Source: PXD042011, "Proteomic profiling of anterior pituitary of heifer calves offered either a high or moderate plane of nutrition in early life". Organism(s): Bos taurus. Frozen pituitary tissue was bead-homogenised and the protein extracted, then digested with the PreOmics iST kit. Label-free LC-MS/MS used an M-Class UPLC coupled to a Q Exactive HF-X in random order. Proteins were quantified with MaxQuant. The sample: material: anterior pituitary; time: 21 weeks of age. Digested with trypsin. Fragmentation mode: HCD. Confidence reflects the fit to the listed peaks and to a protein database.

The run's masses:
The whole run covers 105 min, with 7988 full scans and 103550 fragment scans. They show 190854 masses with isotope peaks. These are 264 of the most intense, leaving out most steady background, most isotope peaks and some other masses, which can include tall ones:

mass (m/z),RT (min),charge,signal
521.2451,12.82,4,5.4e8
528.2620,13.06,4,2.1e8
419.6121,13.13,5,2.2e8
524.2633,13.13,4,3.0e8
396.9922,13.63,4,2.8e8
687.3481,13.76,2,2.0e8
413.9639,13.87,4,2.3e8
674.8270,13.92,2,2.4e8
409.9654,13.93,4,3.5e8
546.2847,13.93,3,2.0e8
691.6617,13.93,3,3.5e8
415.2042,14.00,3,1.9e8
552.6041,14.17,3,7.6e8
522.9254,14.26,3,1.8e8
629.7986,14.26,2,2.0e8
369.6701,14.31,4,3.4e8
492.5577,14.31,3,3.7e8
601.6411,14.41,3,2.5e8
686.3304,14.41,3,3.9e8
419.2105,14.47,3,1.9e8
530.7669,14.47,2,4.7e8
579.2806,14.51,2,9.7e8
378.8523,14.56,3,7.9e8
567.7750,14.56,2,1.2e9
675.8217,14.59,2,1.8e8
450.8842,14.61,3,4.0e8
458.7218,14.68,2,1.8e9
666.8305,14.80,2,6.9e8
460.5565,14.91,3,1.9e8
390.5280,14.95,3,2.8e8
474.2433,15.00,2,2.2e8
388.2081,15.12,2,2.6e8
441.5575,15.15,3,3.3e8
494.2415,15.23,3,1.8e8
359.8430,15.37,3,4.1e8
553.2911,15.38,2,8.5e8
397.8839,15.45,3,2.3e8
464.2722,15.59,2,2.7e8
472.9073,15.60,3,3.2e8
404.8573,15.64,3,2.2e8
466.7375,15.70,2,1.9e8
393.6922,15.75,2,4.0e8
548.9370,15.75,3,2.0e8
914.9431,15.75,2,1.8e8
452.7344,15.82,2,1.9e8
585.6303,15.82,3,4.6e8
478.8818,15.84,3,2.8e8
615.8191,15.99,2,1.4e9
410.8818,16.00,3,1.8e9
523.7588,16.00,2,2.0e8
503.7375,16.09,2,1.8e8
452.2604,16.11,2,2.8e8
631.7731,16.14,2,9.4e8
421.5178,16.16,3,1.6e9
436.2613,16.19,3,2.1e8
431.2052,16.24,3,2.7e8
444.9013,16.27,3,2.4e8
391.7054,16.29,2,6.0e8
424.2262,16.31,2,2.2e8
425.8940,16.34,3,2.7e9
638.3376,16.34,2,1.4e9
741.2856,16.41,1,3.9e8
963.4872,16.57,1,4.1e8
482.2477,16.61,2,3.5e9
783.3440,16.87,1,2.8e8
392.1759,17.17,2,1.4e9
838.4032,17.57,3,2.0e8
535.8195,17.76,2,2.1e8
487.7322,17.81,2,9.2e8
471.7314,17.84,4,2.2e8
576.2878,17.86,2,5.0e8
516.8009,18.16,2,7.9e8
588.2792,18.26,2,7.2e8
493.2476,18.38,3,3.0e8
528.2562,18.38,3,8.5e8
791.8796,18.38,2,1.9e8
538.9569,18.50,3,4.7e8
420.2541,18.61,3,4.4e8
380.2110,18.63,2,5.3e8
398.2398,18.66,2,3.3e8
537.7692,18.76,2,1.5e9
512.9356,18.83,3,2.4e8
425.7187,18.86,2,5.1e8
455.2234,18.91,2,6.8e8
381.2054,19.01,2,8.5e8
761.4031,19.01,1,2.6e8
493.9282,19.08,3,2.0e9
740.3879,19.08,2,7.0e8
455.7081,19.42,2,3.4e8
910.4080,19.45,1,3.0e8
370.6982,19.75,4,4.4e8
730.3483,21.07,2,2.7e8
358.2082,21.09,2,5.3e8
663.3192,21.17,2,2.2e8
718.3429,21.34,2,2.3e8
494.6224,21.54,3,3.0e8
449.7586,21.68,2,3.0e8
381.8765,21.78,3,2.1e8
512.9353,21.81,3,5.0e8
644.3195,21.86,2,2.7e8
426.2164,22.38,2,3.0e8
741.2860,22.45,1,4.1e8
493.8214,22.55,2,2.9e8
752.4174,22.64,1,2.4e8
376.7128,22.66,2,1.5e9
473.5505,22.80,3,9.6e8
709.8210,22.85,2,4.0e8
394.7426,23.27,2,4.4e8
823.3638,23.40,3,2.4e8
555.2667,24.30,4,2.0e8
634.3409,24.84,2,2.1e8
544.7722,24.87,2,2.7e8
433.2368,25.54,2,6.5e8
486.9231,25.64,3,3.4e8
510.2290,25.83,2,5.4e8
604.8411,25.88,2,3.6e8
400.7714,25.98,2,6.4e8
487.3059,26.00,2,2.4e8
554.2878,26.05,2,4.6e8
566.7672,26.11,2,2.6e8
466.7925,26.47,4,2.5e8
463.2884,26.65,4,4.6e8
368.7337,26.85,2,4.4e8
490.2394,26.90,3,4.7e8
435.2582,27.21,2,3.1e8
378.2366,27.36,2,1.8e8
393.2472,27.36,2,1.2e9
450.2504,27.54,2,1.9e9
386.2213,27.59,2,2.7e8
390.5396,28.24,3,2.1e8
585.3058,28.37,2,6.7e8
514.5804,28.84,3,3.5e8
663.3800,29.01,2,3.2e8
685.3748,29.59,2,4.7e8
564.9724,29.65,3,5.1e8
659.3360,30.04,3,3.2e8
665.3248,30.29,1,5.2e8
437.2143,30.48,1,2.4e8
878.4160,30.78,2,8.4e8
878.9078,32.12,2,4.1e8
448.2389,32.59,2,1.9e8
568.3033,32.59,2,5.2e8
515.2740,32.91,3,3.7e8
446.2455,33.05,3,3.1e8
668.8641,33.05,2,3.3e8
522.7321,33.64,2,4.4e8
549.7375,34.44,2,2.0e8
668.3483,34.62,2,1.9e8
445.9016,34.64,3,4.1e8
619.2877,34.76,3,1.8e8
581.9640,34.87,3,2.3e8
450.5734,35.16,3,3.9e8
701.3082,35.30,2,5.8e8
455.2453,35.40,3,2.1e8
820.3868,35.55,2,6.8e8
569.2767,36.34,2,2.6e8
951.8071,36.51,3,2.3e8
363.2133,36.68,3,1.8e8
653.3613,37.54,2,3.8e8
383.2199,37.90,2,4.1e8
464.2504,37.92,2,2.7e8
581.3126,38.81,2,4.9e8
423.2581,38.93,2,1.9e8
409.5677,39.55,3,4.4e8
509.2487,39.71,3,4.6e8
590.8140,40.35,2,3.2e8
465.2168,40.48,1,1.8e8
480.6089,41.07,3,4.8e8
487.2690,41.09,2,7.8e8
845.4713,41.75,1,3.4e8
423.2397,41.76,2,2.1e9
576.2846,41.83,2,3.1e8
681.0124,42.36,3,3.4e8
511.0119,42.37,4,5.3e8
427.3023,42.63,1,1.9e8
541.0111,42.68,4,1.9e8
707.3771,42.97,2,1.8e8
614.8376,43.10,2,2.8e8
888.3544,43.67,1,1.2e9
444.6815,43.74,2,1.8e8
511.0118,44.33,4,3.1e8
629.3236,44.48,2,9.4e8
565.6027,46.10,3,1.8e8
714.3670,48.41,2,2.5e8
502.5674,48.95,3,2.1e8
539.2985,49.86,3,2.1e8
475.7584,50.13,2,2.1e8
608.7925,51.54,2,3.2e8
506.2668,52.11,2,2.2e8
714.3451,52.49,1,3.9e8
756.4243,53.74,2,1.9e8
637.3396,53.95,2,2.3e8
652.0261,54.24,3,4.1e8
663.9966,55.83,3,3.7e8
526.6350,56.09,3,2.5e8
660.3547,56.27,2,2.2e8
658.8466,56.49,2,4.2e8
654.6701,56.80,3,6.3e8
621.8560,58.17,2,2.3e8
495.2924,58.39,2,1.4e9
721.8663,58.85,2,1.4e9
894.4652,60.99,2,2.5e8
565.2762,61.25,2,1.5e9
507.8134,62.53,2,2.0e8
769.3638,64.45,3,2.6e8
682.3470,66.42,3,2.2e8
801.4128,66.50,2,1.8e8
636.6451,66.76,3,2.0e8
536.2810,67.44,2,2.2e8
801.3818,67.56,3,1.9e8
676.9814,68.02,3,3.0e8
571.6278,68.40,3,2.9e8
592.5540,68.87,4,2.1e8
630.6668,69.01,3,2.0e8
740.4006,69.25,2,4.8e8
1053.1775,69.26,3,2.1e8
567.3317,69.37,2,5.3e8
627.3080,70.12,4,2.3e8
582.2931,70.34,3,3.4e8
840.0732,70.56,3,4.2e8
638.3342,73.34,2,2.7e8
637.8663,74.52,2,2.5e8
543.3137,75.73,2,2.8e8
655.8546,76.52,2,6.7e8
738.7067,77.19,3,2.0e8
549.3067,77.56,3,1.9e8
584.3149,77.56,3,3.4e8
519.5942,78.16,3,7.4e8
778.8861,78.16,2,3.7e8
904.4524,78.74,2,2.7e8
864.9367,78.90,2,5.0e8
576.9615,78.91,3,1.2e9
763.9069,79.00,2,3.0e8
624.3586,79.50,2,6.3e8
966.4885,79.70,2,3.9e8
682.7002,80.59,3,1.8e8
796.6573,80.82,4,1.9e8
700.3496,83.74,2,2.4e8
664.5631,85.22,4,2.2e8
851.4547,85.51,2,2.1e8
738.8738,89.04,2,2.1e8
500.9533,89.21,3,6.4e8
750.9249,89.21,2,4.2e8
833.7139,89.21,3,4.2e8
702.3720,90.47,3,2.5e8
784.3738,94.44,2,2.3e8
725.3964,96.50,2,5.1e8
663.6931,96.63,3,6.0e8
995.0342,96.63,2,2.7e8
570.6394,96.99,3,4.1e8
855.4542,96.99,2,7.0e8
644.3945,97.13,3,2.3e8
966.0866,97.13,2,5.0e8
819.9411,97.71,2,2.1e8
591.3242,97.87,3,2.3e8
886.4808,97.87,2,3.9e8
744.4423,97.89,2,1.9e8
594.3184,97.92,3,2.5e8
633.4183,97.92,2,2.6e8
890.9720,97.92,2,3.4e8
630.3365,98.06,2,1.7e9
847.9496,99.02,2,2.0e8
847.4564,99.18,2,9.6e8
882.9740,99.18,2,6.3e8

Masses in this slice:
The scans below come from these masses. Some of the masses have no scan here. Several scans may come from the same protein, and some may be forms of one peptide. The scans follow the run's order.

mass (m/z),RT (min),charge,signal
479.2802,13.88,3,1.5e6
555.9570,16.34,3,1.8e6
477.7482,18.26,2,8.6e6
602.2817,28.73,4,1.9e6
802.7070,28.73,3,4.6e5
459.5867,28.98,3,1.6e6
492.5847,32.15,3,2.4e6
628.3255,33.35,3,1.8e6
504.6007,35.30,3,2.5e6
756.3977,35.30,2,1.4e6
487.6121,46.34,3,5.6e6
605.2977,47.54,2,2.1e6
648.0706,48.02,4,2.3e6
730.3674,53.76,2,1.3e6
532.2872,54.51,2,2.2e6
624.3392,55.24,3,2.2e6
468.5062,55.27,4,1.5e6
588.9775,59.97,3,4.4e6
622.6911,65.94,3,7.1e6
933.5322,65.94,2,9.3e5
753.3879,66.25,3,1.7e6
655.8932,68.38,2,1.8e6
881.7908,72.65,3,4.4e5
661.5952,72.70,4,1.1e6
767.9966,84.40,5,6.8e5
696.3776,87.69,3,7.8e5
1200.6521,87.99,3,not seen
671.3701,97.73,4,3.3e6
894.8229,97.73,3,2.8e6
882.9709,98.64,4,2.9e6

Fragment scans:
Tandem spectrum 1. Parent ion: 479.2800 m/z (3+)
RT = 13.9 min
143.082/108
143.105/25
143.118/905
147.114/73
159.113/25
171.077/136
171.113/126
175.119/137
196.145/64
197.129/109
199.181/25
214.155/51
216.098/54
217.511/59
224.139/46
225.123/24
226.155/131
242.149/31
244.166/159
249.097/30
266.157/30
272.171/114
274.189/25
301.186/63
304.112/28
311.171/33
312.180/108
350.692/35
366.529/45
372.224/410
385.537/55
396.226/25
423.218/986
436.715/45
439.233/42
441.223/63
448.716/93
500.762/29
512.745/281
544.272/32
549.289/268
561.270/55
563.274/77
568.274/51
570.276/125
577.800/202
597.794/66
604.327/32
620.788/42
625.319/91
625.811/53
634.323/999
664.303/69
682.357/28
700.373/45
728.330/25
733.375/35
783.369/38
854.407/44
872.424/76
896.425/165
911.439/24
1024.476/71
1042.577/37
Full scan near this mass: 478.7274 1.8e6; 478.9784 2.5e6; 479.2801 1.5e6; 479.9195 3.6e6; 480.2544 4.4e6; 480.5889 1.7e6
Assigned peaks: y1 +K at 147.114 | y5 at 604.327 | y6 +E at 733.375 | y9 +PVL at 1042.577 | b2 +KH at 266.157
Leading candidate: KHKPVLEEQVTK - high
From: Kinectin 1 (KTN1, A0AAA9SFW6)

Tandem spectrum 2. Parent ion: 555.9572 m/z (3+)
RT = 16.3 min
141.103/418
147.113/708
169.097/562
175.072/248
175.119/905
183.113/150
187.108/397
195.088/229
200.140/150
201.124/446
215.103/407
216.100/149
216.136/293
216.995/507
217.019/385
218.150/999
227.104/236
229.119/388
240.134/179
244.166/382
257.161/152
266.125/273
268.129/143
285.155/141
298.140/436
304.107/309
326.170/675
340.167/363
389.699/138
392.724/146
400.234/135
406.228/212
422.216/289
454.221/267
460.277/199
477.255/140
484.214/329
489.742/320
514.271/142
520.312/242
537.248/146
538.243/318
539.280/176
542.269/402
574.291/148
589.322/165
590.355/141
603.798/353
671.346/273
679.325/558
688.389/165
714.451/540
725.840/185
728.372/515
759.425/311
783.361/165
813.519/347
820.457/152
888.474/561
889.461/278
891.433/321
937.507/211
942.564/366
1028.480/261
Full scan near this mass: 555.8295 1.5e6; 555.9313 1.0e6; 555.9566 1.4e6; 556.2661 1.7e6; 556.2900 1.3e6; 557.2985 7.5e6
Assigned peaks: y1 +K at 147.113 | y2 +A at 218.150 | y4 +LE at 460.277 | y5 +E at 589.322 | y6 +V at 688.389 | y7 +A at 759.425 | y8 +E at 888.474 | b4 at 542.269 | b5 +H at 679.325 | b5(2+) at 340.167 | b6(2+) +V at 389.699 | b7(2+) +E at 454.221 | b8(2+) +A at 489.742 | b9(2+) +V at 539.280 | b10(2+) +E at 603.798 | y2-H2O at 200.140 | y2-NH3 at 201.124 | a4 at 514.271
Leading candidate: ERQQHVEAVELEAK - very high
From: Kinectin 1 (KTN1, A0AAA9SFW6)
Probably co-isolated: APEVTIQKPK, charge 2, m/z 555.83; its peaks: b2 at 169.097 | y2 at 244.166 | b3 at 298.140 | y6 at 714.451 | y7 at 813.519 | y8 at 942.564

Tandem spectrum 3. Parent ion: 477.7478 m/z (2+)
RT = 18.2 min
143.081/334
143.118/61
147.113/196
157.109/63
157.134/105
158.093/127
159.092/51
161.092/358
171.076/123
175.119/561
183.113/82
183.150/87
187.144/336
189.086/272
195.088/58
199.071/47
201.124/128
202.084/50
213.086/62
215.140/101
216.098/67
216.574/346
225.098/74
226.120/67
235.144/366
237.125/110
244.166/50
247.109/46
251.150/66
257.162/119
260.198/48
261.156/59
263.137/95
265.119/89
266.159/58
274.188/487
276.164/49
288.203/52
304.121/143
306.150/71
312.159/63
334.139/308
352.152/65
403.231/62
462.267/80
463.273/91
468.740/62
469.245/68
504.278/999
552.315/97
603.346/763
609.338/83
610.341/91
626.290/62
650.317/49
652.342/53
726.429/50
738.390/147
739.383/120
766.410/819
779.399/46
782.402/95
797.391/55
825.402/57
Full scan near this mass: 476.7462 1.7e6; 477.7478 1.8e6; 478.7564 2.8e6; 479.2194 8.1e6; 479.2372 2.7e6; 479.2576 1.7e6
Assigned peaks: y1 +R at 175.119 | y2 +V at 274.188 | y3 +E at 403.231 | y4 +T at 504.278 | y5 +V at 603.346 | y6 +Y at 766.410 | b2 +ST at 189.086 | b3 +Y at 352.152 | y1-H2O at 157.109 | y1-NH3 at 158.093 | y2-NH3 at 257.162 | b2-H2O at 171.076 | b3-H2O at 334.139 | a2 at 161.092 | prec-H2O(2+) at 468.740 | int(VT-H2O) at 183.113 | int(VT) at 201.124 | int(YV-CO) at 235.144 | int(TY-CO) at 237.125 | int(TY-H2O) at 247.109 | int(YV) at 263.137 | int(TY) at 265.119 | prec-H2O(2+) iso1 at 469.245
Leading candidate: STYVTEVR - very high
From: Kinectin 1 (KTN1, A0AAA9SFW6)

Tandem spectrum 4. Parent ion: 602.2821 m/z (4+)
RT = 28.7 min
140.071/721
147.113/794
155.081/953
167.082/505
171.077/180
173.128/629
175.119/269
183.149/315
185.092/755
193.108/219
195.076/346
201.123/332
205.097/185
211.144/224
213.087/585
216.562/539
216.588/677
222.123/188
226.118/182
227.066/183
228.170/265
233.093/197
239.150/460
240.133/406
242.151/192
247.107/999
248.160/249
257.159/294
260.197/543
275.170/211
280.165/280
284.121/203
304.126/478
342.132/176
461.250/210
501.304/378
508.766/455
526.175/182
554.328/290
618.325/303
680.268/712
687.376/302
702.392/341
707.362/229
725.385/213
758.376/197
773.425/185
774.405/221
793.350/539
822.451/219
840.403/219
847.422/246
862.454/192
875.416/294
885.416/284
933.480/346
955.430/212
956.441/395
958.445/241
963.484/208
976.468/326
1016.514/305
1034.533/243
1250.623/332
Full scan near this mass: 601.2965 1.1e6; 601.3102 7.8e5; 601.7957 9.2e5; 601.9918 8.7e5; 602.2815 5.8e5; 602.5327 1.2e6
Assigned peaks: y1 +K at 147.113 | y2 +L at 260.197 | y7 at 862.454 | y8 +A at 933.480 | y15(2+) at 875.416 | b2 +(-17.03)-QT at 213.087 | b3 +E at 342.132 | b2-H2O at 195.076 | b5-H2O at 526.175 | a2 at 185.092
Leading candidate: (-17.03)-QTEDSLANEHDHLASKEEELK - high
From: Kinectin 1 (KTN1, A0AAA9SFW6)

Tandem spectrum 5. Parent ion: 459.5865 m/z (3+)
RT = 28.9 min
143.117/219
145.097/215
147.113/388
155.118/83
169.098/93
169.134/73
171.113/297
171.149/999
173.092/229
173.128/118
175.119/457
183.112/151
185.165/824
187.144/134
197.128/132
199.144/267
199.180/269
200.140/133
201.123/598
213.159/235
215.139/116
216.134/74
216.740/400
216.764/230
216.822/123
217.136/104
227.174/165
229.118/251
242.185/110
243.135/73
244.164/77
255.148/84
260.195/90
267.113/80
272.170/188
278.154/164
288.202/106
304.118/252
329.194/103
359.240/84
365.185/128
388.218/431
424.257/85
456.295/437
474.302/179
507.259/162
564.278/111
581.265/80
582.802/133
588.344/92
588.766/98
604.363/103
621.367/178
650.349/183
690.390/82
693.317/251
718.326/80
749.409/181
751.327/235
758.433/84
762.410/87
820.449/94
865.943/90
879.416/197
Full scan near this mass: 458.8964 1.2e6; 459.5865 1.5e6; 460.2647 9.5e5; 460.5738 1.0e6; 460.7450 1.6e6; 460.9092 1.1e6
Assigned peaks: y1 +K at 147.113 | y2 +M at 278.154 | y3 +S at 365.185 | y5 +AA at 507.259 | y7 +ED at 751.327 | y8 +K at 879.416 | y11(2+) +TAL at 582.802 | b2 +LV at 213.159 | a2 at 185.165
Leading candidate: LVTALKEDAASMK - very high
From: Kinectin 1 (KTN1, A0AAA9SFW6)

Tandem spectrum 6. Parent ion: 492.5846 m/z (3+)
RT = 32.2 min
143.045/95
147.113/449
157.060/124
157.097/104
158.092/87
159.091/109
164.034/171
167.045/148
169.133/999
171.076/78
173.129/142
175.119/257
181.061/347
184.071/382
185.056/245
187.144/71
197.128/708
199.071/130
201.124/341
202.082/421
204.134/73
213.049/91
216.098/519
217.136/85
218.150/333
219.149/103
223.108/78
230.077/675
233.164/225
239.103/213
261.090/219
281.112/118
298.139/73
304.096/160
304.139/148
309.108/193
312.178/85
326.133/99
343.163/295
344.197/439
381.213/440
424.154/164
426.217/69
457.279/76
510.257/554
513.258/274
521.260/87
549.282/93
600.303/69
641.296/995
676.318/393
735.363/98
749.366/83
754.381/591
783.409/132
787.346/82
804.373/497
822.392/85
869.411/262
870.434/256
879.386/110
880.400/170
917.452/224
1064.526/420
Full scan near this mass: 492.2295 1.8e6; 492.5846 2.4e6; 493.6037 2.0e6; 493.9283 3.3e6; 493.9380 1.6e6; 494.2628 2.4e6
Assigned peaks: y1 +R at 175.119 | y2 +H at 312.178 | y3 +N at 426.217 | y4 +S at 513.258 | y5 +Y at 676.318 | y6 +Q at 804.373 | y7 +I at 917.452 | y8 +F at 1064.526 | b2 +SQ at 216.098 | y1-NH3 at 158.092 | y6-NH3 at 787.346 | b2-NH3 at 199.071 | b7-NH3 at 783.409
Leading candidate: SQPVFIQYSNHR - very high
From: Polypyrimidine tract-binding protein 3 (LOC534155, A0AAA9T1Y3)

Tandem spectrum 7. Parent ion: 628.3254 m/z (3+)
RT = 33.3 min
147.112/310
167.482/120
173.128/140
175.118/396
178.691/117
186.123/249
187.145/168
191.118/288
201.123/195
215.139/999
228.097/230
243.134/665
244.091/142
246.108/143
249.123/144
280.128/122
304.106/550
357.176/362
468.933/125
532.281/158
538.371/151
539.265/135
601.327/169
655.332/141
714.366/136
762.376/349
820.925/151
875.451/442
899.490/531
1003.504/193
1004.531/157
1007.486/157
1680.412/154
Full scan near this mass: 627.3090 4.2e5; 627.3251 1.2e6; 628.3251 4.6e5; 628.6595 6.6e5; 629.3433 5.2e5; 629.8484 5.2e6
Assigned peaks: y1 +R at 175.118 | y4 +TQQ at 532.281 | y6 +TE at 762.376 | y7 +L at 875.451 | y8 +Q at 1003.504 | y12(2+) at 714.366 | y14(2+) +NV at 820.925 | b2 +LE at 243.134 | b3 +N at 357.176 | a2 at 215.139 | int(SL-CO) at 173.128 | int(SL) at 201.123 | int(EN) at 244.091
Leading candidate: LENVSLSHQLTETQQR - very high
From: Golgin A3 (GOLGA3, A0AAA9SFD3)

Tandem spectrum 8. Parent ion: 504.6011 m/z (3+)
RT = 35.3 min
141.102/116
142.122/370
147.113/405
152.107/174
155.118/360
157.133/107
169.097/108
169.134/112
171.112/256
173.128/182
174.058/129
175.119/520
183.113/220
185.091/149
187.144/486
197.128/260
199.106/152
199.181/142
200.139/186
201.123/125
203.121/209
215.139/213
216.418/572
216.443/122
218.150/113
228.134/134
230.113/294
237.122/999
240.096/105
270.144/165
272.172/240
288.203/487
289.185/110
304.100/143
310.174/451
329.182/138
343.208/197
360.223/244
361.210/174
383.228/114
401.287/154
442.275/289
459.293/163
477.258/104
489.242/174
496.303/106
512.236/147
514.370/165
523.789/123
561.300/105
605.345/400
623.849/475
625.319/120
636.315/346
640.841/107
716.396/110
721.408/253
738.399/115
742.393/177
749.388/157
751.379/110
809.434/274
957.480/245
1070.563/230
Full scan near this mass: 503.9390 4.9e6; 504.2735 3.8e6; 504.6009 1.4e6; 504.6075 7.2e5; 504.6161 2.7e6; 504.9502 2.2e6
Assigned peaks: y1 +K at 147.113 | y2 +A at 218.150 | y3 +A at 289.185 | y4 +A at 360.223 | y5 +V at 459.293 | y7 +EQ at 716.396 | y2-H2O at 200.139 | y2-NH3 at 201.123 | a2 at 203.121
Leading candidate: VMVHSLEEQVAAAK - high
From: Golgin A3 (GOLGA3, A0AAA9SFD3)
Probably co-isolated: LTQVLNTHYVAPR, charge 3, m/z 504.62; its peaks: y1 at 175.119 | b2 at 215.139 | y2 at 272.172 | y3 at 343.208 | y4 at 442.275 | y5 at 605.345 | b9 at 1070.563

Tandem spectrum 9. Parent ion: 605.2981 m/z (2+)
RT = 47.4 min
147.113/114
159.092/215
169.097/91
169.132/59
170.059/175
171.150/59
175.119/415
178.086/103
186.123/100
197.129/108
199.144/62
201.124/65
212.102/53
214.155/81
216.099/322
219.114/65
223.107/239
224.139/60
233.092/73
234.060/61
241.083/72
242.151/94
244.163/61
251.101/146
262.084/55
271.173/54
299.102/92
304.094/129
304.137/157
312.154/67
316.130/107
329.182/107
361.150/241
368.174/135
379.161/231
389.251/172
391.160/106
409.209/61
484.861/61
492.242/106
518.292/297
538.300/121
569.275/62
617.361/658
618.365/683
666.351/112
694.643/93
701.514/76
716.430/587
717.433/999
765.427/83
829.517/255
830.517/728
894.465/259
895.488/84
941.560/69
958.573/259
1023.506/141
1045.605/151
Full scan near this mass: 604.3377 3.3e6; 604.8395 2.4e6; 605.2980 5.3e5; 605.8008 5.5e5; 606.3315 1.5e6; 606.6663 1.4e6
Assigned peaks: y1 +R at 175.119 | y4 +SYI at 538.300 | y5 +Q at 666.351 | y6 +V at 765.427 | y7 +E at 894.465 | y8 +E at 1023.506 | b2 +WE at 316.130 | y2-NH3 at 271.173 | immonium W at 159.092
Leading candidate: WEEVQSYIR - high
From: Kinectin 1 (KTN1, A0AAA9SFW6)
Probably co-isolated: YSQLVVETIR, charge 2, m/z 604.34; its peaks: b2 at 251.101 | b3 at 379.161 | y3 at 389.251 | b4 at 492.242 | y4 at 518.292 | y5 at 617.361 | y6 at 716.430 | y7 at 829.517

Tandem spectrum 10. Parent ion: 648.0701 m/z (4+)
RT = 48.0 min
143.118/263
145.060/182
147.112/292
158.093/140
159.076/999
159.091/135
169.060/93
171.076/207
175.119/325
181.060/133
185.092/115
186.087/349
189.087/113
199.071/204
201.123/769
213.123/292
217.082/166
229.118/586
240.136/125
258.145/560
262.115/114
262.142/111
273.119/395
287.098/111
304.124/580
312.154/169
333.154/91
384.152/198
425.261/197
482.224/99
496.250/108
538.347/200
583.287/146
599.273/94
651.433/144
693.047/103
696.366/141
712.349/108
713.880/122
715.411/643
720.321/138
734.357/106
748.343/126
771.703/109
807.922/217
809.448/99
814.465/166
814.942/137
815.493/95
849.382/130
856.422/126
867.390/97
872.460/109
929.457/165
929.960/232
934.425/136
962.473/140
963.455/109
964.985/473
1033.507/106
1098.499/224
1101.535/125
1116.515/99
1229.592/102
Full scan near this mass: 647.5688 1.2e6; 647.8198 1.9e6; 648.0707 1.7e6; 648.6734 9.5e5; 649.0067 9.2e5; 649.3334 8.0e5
Assigned peaks: y1 +R at 175.119 | y3 +HL at 425.261 | y4 +L at 538.347 | y5 +L at 651.433 | y14(2+) at 929.457 | y15(2+) +A at 964.985 | y18(3+) +SGQ at 734.357 | y19(4+) +E at 583.287 | b2 +SA at 159.076 | b3 +V at 258.145 | y1-NH3 at 158.093 | b3-H2O at 240.136 | int(SGQ) at 273.119 | y14(2+) iso1 at 929.960
Leading candidate: SAVESGQADDEHVREYYLLHLR as its M+2 isotope - high
From: Polypyrimidine tract-binding protein 3 (LOC534155, A0AAA9T1Y3)

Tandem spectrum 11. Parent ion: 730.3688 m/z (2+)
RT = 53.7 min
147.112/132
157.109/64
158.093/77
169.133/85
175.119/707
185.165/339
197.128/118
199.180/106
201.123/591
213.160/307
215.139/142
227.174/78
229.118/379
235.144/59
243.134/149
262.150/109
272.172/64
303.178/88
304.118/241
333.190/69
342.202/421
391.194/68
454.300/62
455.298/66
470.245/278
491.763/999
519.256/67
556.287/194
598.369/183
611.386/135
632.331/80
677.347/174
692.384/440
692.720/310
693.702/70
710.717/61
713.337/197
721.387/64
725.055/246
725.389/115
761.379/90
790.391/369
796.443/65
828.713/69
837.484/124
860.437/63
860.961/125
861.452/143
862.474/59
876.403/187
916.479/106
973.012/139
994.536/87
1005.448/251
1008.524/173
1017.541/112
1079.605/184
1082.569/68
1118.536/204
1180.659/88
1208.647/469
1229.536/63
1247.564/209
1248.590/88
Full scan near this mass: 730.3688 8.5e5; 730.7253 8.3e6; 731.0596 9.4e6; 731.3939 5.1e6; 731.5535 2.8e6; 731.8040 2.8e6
Assigned peaks: y1 +R at 175.119 | y2 +S at 262.150 | y3 +E at 391.194 | y4 +Q at 519.256 | y5 +L at 632.331 | y6 +E at 761.379 | y7 +D at 876.403 | y8 +E at 1005.448 | y9 +L at 1118.536 | y10 +E at 1247.564 | b2 +VL at 213.160 | b3 +E at 342.202 | y1-H2O at 157.109 | y1-NH3 at 158.093 | a2 at 185.165
Leading candidate: VLELEDELQESR - very high
From: Golgin A3 (GOLGA3, A0AAA9SFD3)

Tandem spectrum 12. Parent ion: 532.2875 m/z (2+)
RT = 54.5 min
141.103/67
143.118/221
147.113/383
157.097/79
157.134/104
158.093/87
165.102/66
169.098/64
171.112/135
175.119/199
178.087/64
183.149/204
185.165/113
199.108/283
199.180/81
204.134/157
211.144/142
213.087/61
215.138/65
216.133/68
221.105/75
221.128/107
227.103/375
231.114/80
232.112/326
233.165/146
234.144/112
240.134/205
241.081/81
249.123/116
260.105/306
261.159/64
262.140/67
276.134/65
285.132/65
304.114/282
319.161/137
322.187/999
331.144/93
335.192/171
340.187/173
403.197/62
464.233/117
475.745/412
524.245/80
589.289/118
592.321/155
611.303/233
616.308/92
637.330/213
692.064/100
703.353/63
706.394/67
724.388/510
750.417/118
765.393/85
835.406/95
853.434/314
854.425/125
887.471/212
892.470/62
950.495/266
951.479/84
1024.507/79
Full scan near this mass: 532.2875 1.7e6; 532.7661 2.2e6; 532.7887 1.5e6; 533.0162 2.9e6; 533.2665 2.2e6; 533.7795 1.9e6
Assigned peaks: y1 +K at 147.113 | y2 +S at 234.144 | y3 +T at 335.192 | y4 +E at 464.233 | y5 +F at 611.303 | y6 +L at 724.388 | y7 +E at 853.434 | y8(2+) +P at 475.745 | b2 +LP at 211.144 | b3 +E at 340.187 | y2-H2O at 216.133 | a2 at 183.149
Leading candidate: LPELFETSK - very high
From: Polypyrimidine tract-binding protein 3 (LOC534155, A0AAA9T1Y3)
Probably co-isolated: VC(+57.02)VAAAQFQEHHILSDFR, charge 4, m/z 532.77; its peaks: y1 at 175.119 | b2 at 260.105 | y2 at 322.187 | y4 at 524.245 | y5 at 637.330 | y6 at 750.417 | y7 at 887.471

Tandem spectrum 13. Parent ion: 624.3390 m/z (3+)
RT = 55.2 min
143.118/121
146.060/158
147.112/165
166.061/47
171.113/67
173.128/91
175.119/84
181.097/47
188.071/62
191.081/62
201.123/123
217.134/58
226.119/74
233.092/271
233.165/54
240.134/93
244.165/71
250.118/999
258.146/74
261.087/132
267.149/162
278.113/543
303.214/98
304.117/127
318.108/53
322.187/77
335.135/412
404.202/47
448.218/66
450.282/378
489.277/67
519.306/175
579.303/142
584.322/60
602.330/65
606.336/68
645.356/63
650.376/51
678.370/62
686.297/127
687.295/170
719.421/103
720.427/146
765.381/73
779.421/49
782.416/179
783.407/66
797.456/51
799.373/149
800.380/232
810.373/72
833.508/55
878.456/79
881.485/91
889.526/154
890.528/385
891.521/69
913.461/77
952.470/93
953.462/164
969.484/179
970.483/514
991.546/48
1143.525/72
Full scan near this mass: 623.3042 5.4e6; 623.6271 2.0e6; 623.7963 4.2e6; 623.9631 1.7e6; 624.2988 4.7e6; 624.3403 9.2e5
Assigned peaks: y1 +K at 147.112 | y5 at 645.356 | y6 +H at 782.416 | y7 +V at 881.485 | y14(2+) at 797.456 | b2 +YN at 278.113 | y2-H2O at 258.146 | y6-NH3 at 765.381 | y8-NH3(2+) at 489.277 | b2-NH3 at 261.087 | a2 at 250.118
Leading candidate: YNKGELTALVHQLQEK - high
From: Kinectin 1 (KTN1, A0AAA9SFW6)

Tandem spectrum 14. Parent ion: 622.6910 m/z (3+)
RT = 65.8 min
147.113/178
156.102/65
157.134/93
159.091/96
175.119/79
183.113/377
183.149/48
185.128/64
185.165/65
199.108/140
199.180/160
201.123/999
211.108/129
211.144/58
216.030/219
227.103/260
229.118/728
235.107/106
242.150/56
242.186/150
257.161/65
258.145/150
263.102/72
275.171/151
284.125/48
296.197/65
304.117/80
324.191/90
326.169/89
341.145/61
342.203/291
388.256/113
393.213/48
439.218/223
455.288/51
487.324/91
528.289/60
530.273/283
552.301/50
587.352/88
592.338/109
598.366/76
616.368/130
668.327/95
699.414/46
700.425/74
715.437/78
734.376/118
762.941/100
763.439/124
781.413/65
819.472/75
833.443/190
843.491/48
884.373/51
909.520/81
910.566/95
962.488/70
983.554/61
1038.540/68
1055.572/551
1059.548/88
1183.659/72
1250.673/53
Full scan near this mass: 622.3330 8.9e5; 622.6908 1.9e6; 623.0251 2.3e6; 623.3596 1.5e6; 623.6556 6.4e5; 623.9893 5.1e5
Assigned peaks: y1 +K at 147.113 | y2 +Q at 275.171 | y3 +I at 388.256 | y4 +V at 487.324 | y5 +E at 616.368 | y6 +V at 715.437 | y7 +Q at 843.491 | y9 +PD at 1055.572 | y9(2+) at 528.289 | y10 +K at 1183.659 | y10(2+) at 592.338 | y13(2+) +DLI at 762.941 | y14(2+) +I at 819.472 | b2 +EV at 229.118 | b3 +I at 342.203 | y2-H2O at 257.161 | y2-NH3 at 258.145 | y9-NH3 at 1038.540 | b2-H2O at 211.108 | b3-H2O at 324.191 | b4-H2O at 439.218 | b5-H2O at 552.301 | a2 at 201.123 | int(IQ) at 242.150 | int(IK) at 242.186 | int(PDQ) at 341.145 | int(IDLI) at 455.288 | int(PDQVEV) at 668.327 | y13(2+) iso1 at 763.439
Leading candidate: EVIDLIKPDQVEVIQK - very high
From: Kinectin 1 (KTN1, A0AAA9SFW6)

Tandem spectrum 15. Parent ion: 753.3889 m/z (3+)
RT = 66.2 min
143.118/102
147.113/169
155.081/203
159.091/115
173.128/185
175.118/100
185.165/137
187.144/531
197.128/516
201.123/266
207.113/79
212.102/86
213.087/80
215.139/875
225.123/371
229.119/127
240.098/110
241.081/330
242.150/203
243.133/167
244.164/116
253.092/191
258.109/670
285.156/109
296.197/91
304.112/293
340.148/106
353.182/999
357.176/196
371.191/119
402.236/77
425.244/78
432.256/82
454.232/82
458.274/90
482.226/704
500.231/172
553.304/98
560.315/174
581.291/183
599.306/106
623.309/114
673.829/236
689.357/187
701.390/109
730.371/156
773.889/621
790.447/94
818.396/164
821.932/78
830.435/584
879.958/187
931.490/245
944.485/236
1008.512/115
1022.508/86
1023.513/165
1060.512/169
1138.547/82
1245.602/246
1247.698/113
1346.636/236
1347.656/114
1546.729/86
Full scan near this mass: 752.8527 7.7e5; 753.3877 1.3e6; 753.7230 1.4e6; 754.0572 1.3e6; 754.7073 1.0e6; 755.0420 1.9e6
Assigned peaks: y1 +K at 147.113 | y3 +RE at 432.256 | y4 +Q at 560.315 | y5 +E at 689.357 | y6 +E at 818.396 | y7 +L at 931.490 | y8 +E at 1060.512 | y10 +GQ at 1245.602 | y10(2+) at 623.309 | y11 +T at 1346.636 | y11(2+) at 673.829 | y12(2+) +L at 730.371 | y13(2+) +S at 773.889 | y14(2+) +I at 830.435 | y15(2+) +V at 879.958 | y16(2+) +E at 944.485 | y17(2+) +Q at 1008.512 | b2 +EL at 243.133 | b3 +Q at 371.191 | b4 +E at 500.231 | b5 +V at 599.306 | b2-H2O at 225.123 | b3-H2O at 353.182 | b4-H2O at 482.226 | b5-H2O at 581.291 | a2 at 215.139 | int(IS-CO) at 173.128 | int(IS) at 201.123 | int(EV) at 229.119 | int(QE-H2O) at 240.098 | int(LQ) at 242.150 | int(QE) at 258.109 | int(QEV) at 357.176
Leading candidate: ELQEVISLTGQELEEQREK - very high
From: Golgin A3 (GOLGA3, A0AAA9SFD3)

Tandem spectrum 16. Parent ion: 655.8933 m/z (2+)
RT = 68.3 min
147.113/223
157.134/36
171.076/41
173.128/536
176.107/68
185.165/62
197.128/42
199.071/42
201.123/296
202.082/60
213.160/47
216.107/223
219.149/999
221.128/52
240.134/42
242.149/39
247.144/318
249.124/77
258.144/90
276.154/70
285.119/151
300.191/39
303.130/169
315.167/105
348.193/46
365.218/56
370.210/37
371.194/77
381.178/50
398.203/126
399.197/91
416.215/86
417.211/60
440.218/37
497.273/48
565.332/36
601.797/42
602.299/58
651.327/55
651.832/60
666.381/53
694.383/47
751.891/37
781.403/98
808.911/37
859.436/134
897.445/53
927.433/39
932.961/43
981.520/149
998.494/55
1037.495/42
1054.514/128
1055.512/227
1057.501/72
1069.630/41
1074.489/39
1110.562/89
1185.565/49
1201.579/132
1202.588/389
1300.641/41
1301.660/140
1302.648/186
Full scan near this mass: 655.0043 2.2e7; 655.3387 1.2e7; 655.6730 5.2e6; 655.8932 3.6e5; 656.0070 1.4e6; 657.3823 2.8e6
Assigned peaks: y1 +K at 147.113 | y10 at 1069.630 | b2 +QL at 242.149 | y2-NH3 at 258.144
Leading candidate: QLVQALQAALQK - low
From: Golgin A3 (GOLGA3, A0AAA9SFD3), if the peptide is right

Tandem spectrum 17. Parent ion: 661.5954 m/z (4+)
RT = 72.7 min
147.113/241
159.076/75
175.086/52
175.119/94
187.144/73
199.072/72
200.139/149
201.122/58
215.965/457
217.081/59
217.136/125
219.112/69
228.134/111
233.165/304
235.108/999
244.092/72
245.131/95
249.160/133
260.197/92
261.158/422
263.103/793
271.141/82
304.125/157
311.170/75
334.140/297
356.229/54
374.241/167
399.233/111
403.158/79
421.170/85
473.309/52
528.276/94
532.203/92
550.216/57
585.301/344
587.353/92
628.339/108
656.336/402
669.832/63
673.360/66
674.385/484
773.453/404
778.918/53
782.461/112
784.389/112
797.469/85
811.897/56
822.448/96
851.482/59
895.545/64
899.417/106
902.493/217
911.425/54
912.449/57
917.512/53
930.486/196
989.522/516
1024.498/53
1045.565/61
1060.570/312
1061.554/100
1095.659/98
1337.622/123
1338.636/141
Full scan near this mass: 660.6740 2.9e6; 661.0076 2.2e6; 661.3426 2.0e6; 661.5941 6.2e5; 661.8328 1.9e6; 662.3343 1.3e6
Assigned peaks: y1 +K at 147.113 | y2 +I at 260.197 | y14(2+) at 822.448 | y16(2+) +DT at 930.486 | b3 +RLE at 399.233 | b4 +E at 528.276 | b5 +G at 585.301 | b6 +A at 656.336 | b7 +Q at 784.389 | b8 +D at 899.417 | a6 at 628.339
Leading candidate: RLEEGAQDTSDTLEQLRQELAIK - high
From: Golgin A3 (GOLGA3, A0AAA9SFD3)
Probably co-isolated: DFASEVSNVLNK, charge 2, m/z 661.83; its peaks: y2 at 261.158 | b2 at 263.103 | b3 at 334.140 | y3 at 374.241 | b4 at 421.170 | y4 at 473.309 | b5 at 550.216 | y5 at 587.353 | y6 at 674.385 | y7 at 773.453 | y8 at 902.493 | y9 at 989.522

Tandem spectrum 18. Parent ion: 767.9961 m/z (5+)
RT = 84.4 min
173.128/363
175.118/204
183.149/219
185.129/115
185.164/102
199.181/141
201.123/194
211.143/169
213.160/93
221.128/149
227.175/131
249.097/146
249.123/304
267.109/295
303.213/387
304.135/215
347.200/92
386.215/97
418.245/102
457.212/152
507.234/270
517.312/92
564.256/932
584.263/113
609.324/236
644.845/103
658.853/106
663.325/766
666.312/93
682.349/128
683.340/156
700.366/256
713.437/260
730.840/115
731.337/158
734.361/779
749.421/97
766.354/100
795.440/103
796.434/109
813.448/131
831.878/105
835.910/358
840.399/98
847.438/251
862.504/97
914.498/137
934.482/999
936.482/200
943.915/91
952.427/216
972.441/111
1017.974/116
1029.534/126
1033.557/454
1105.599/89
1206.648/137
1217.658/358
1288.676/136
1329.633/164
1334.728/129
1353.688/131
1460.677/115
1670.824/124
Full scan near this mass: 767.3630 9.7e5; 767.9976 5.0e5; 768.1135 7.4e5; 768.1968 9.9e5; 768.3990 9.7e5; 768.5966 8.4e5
Assigned peaks: y1 +R at 175.118 | y2 +K at 303.213 | y3 +D at 418.245 | y4 +V at 517.312 | y6 +PV at 713.437 | y8 +SN at 914.498 | y9 +D at 1029.534 | y12 +DNA at 1329.633 | y13 +M at 1460.677 | y13(2+) at 730.840 | y15 +PL at 1670.824 | y15(2+) at 835.910 | y18(3+) +TYI at 683.340 | b6 at 700.366 | b7 +L at 813.448 | b25(3+) at 936.482 | b5-NH3 at 584.263 | b6-H2O at 682.349 | b7-H2O at 795.440 | b7-NH3 at 796.434 | int(PLMD) at 457.212 | y13(2+) iso1 at 731.337
Leading candidate: QKTENVLVDEPLIHATTYIPLMDNADSNPVVDKR - high
From: Kinectin 1 (KTN1, A0AAA9SFW6)

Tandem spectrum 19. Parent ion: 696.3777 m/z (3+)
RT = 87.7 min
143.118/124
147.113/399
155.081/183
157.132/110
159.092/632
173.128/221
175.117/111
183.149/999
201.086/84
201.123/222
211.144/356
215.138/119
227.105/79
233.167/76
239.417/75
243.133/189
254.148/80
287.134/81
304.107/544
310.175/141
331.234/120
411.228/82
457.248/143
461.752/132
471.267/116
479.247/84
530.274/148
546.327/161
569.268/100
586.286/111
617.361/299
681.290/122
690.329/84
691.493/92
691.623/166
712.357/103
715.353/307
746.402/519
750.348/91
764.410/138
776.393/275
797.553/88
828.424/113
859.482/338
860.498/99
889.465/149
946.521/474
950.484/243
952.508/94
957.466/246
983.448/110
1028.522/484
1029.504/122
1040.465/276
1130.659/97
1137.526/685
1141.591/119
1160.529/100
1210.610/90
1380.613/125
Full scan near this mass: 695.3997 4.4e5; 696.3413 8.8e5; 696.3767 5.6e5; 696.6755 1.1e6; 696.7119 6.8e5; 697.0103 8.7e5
Assigned peaks: y1 +K at 147.113 | y3 +AL at 331.234 | y5 +SQ at 546.327 | y6 +A at 617.361 | y7 +E at 746.402 | y8 +L at 859.482 | y9 +S at 946.521 | y11 +AL at 1130.659 | b3(2+) +MRL at 201.123 | b4 +E at 530.274 | b6 +GQ at 715.353 | b7 +L at 828.424 | b8 +E at 957.466 | b8(2+) at 479.247 | b9 +A at 1028.522 | b10 +L at 1141.591 | b11-H2O at 1210.610 | int(ASQ) at 287.134
Leading candidate: MRLEGQLEALSLEASQALK - very high
From: Golgin A3 (GOLGA3, A0AAA9SFD3)

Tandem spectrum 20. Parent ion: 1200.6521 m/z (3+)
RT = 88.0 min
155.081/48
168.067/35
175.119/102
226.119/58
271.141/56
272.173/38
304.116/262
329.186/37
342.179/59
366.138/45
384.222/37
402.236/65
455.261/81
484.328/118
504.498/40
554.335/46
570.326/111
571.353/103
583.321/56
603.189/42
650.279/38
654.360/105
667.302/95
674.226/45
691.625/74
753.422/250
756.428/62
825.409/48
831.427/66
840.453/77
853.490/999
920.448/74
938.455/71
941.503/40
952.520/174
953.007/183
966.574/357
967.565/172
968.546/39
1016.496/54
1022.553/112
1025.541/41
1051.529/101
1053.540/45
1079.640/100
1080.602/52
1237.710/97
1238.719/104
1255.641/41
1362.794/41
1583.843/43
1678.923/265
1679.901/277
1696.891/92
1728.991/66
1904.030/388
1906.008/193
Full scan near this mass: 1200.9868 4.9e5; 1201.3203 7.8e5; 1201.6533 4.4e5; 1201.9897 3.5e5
Assigned peaks: y1 +R at 175.119 | y4 +PVL at 484.328 | y5 +S at 571.353 | y7 +GQ at 756.428 | y8 +P at 853.490 | y9 +L at 966.574 | y10 +I at 1079.640 | y12 +GT at 1237.710 | y16 at 1678.923 | y19 +PGA at 1904.030 | y19(2+) at 952.520 | b3 +AQA at 271.141 | b4 +A at 342.179 | b5 +L at 455.261 | b6 +Q at 583.321 | b7 +A at 654.360 | b8 +V at 753.422 | b9 +S at 840.453 | b10 +T at 941.503 | b13 +VQS at 1255.641 | b17 at 1583.843 | b18 +L at 1696.891 | y5-NH3 at 554.335 | b11-H2O at 1022.553 | b18-NH3 at 1679.901 | int(PG) at 155.081 | int(PGA) at 226.119 | int(QAAL) at 384.222 | y12 iso1 at 1238.719
Leading candidate: AQAALQAVSTVQSGSLALPGAPTNEGTILPGQSPVLR - very high
From: Polypyrimidine tract-binding protein 3 (LOC534155, A0AAA9T1Y3)

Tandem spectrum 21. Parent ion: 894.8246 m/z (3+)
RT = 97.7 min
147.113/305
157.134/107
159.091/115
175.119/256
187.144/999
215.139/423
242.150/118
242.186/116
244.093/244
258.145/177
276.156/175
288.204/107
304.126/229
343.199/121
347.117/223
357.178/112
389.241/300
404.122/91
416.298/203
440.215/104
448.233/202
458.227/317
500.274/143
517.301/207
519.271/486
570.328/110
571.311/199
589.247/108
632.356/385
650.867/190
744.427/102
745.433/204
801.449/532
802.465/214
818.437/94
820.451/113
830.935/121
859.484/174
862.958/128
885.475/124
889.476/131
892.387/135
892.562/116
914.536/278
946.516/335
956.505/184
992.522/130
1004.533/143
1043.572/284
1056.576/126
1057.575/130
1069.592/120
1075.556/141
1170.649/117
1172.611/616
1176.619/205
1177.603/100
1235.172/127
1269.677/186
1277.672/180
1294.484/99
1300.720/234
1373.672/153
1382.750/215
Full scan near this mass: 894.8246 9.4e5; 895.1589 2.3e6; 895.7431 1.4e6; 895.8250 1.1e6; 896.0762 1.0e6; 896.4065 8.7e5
Assigned peaks: y1 +K at 147.113 | y2 +E at 276.156 | y3 +L at 389.241 | y4 +Q at 517.301 | y6 +NI at 744.427 | y7 +G at 801.449 | y8 +I at 914.536 | y9 +E at 1043.572 | y10 +E at 1172.611 | y11 +K at 1300.720 | y11(2+) at 650.867 | y17(2+) at 992.522 | y18(2+) +K at 1056.576 | y20(2+) +DL at 1170.649 | b2 +TI at 215.139 | b3 +Q at 343.199 | b4 +D at 458.227 | b5 +L at 571.311 | b8 +KQE at 956.505 | b9 +I at 1069.592 | b11 +EA at 1269.677 | b12 +L at 1382.750 | b14(2+) +KE at 820.451 | y2-H2O at 258.145 | y4-NH3 at 500.274 | b4-H2O at 440.215 | a2 at 187.144 | int(IQ) at 242.150 | int(LK) at 242.186 | int(QD) at 244.093 | int(IQD) at 357.178
Leading candidate: TIQDLKQEIEALKEEIGNIQLEK - very high
From: Kinectin 1 (KTN1, A0AAA9SFW6)

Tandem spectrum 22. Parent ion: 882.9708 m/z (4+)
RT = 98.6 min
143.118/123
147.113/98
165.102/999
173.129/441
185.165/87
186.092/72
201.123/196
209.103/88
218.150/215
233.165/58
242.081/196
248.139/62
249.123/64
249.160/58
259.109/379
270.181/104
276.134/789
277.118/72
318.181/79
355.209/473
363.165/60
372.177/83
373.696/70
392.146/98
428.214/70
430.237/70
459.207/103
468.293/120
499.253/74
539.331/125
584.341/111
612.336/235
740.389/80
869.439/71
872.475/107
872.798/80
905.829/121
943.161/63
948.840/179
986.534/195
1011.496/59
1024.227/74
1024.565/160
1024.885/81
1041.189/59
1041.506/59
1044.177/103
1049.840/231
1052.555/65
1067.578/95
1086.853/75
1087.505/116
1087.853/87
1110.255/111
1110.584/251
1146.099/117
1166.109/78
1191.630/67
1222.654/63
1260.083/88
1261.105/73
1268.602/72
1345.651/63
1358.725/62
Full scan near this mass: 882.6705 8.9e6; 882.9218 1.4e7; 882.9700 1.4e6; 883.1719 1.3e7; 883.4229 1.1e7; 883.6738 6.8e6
Assigned peaks: y1 +K at 147.113 | y2 +A at 218.150 | y19(2+) at 1052.555 | y21(2+) +QV at 1166.109 | y22(2+) +I at 1222.654 | y25(3+) +TGL at 905.829 | y26(3+) +E at 948.840 | y27(3+) +L at 986.534 | y28(3+) +L at 1024.227 | y30(3+) +EE at 1110.255 | b2 +TV at 201.123 | b4 +EE at 459.207 | a2 at 173.129 | int(EEL) at 372.177 | int(ELNA) at 428.214 | y28(3+) iso1 at 1024.565 | y30(3+) iso1 at 1110.584
Leading candidate: TVEELLETGLIQVATKEEELNAIRTENSSLAK - high
From: Kinectin 1 (KTN1, A0AAA9SFW6)

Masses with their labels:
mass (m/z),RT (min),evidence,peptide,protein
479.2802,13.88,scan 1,KHKPVLEEQVTK,KTN1
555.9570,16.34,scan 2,ERQQHVEAVELEAK,KTN1
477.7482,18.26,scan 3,STYVTEVR,KTN1
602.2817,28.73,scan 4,(-17.03)-QTEDSLANEHDHLASKEEELK,KTN1
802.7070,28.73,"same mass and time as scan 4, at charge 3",(-17.03)-QTEDSLANEHDHLASKEEELK,KTN1
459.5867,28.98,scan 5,LVTALKEDAASMK,KTN1
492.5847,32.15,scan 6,SQPVFIQYSNHR,Polypyrimidine tract-binding protein 3 (A0AAA9T1Y3)
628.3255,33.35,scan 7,LENVSLSHQLTETQQR,GOLGA3
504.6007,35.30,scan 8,VMVHSLEEQVAAAK,GOLGA3
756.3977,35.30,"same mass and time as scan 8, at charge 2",VMVHSLEEQVAAAK,GOLGA3
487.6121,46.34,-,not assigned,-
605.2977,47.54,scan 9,WEEVQSYIR,KTN1
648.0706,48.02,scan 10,SAVESGQADDEHVREYYLLHLR as its M+2 isotope,Polypyrimidine tract-binding protein 3 (A0AAA9T1Y3)
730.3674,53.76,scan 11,VLELEDELQESR,GOLGA3
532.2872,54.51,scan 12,LPELFETSK,Polypyrimidine tract-binding protein 3 (A0AAA9T1Y3)
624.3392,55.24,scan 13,YNKGELTALVHQLQEK,KTN1
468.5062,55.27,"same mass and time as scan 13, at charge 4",YNKGELTALVHQLQEK,KTN1
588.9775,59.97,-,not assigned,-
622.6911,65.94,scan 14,EVIDLIKPDQVEVIQK,KTN1
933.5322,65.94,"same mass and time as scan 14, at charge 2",EVIDLIKPDQVEVIQK,KTN1
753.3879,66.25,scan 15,ELQEVISLTGQELEEQREK,GOLGA3
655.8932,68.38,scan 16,QLVQALQAALQK (uncertain),"GOLGA3, if the peptide is right"
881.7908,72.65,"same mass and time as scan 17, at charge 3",RLEEGAQDTSDTLEQLRQELAIK,GOLGA3
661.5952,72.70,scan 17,RLEEGAQDTSDTLEQLRQELAIK,GOLGA3
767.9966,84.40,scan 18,QKTENVLVDEPLIHATTYIPLMDNADSNPVVDKR,KTN1
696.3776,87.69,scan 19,MRLEGQLEALSLEASQALK,GOLGA3
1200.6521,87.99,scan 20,AQAALQAVSTVQSGSLALPGAPTNEGTILPGQSPVLR,Polypyrimidine tract-binding protein 3 (A0AAA9T1Y3)
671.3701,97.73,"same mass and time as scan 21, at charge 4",TIQDLKQEIEALKEEIGNIQLEK,KTN1
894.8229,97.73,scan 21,TIQDLKQEIEALKEEIGNIQLEK,KTN1
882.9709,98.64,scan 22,TVEELLETGLIQVATKEEELNAIRTENSSLAK,KTN1

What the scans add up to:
- Scans 1, 2, 3, 4, 5, 9, 13, 14, 18, 21 and 22: 11 peptides of Kinectin 1 (KTN1, A0AAA9SFW6). These scans cover residues 120-131, 216-265, 322-337, 340-352, 497-505, 618-638, 746-777, 830-852, 1060-1073 and 1221-1228 of its 1357 residues.
- Scans 6, 10, 12 and 20: 4 peptides of Polypyrimidine tract-binding protein 3 (LOC534155, A0AAA9T1Y3). These scans cover residues 13-21, 178-199, 422-433 and 446-482 of its 853 residues.
- Scans 7, 8, 11, 15, 17 and 19: 6 peptides of Golgin A3 (GOLGA3, A0AAA9SFD3). These scans cover residues 404-422, 604-619, 787-809, 1053-1083 and 1175-1188 of its 1496 residues. Scan 16 may belong here too.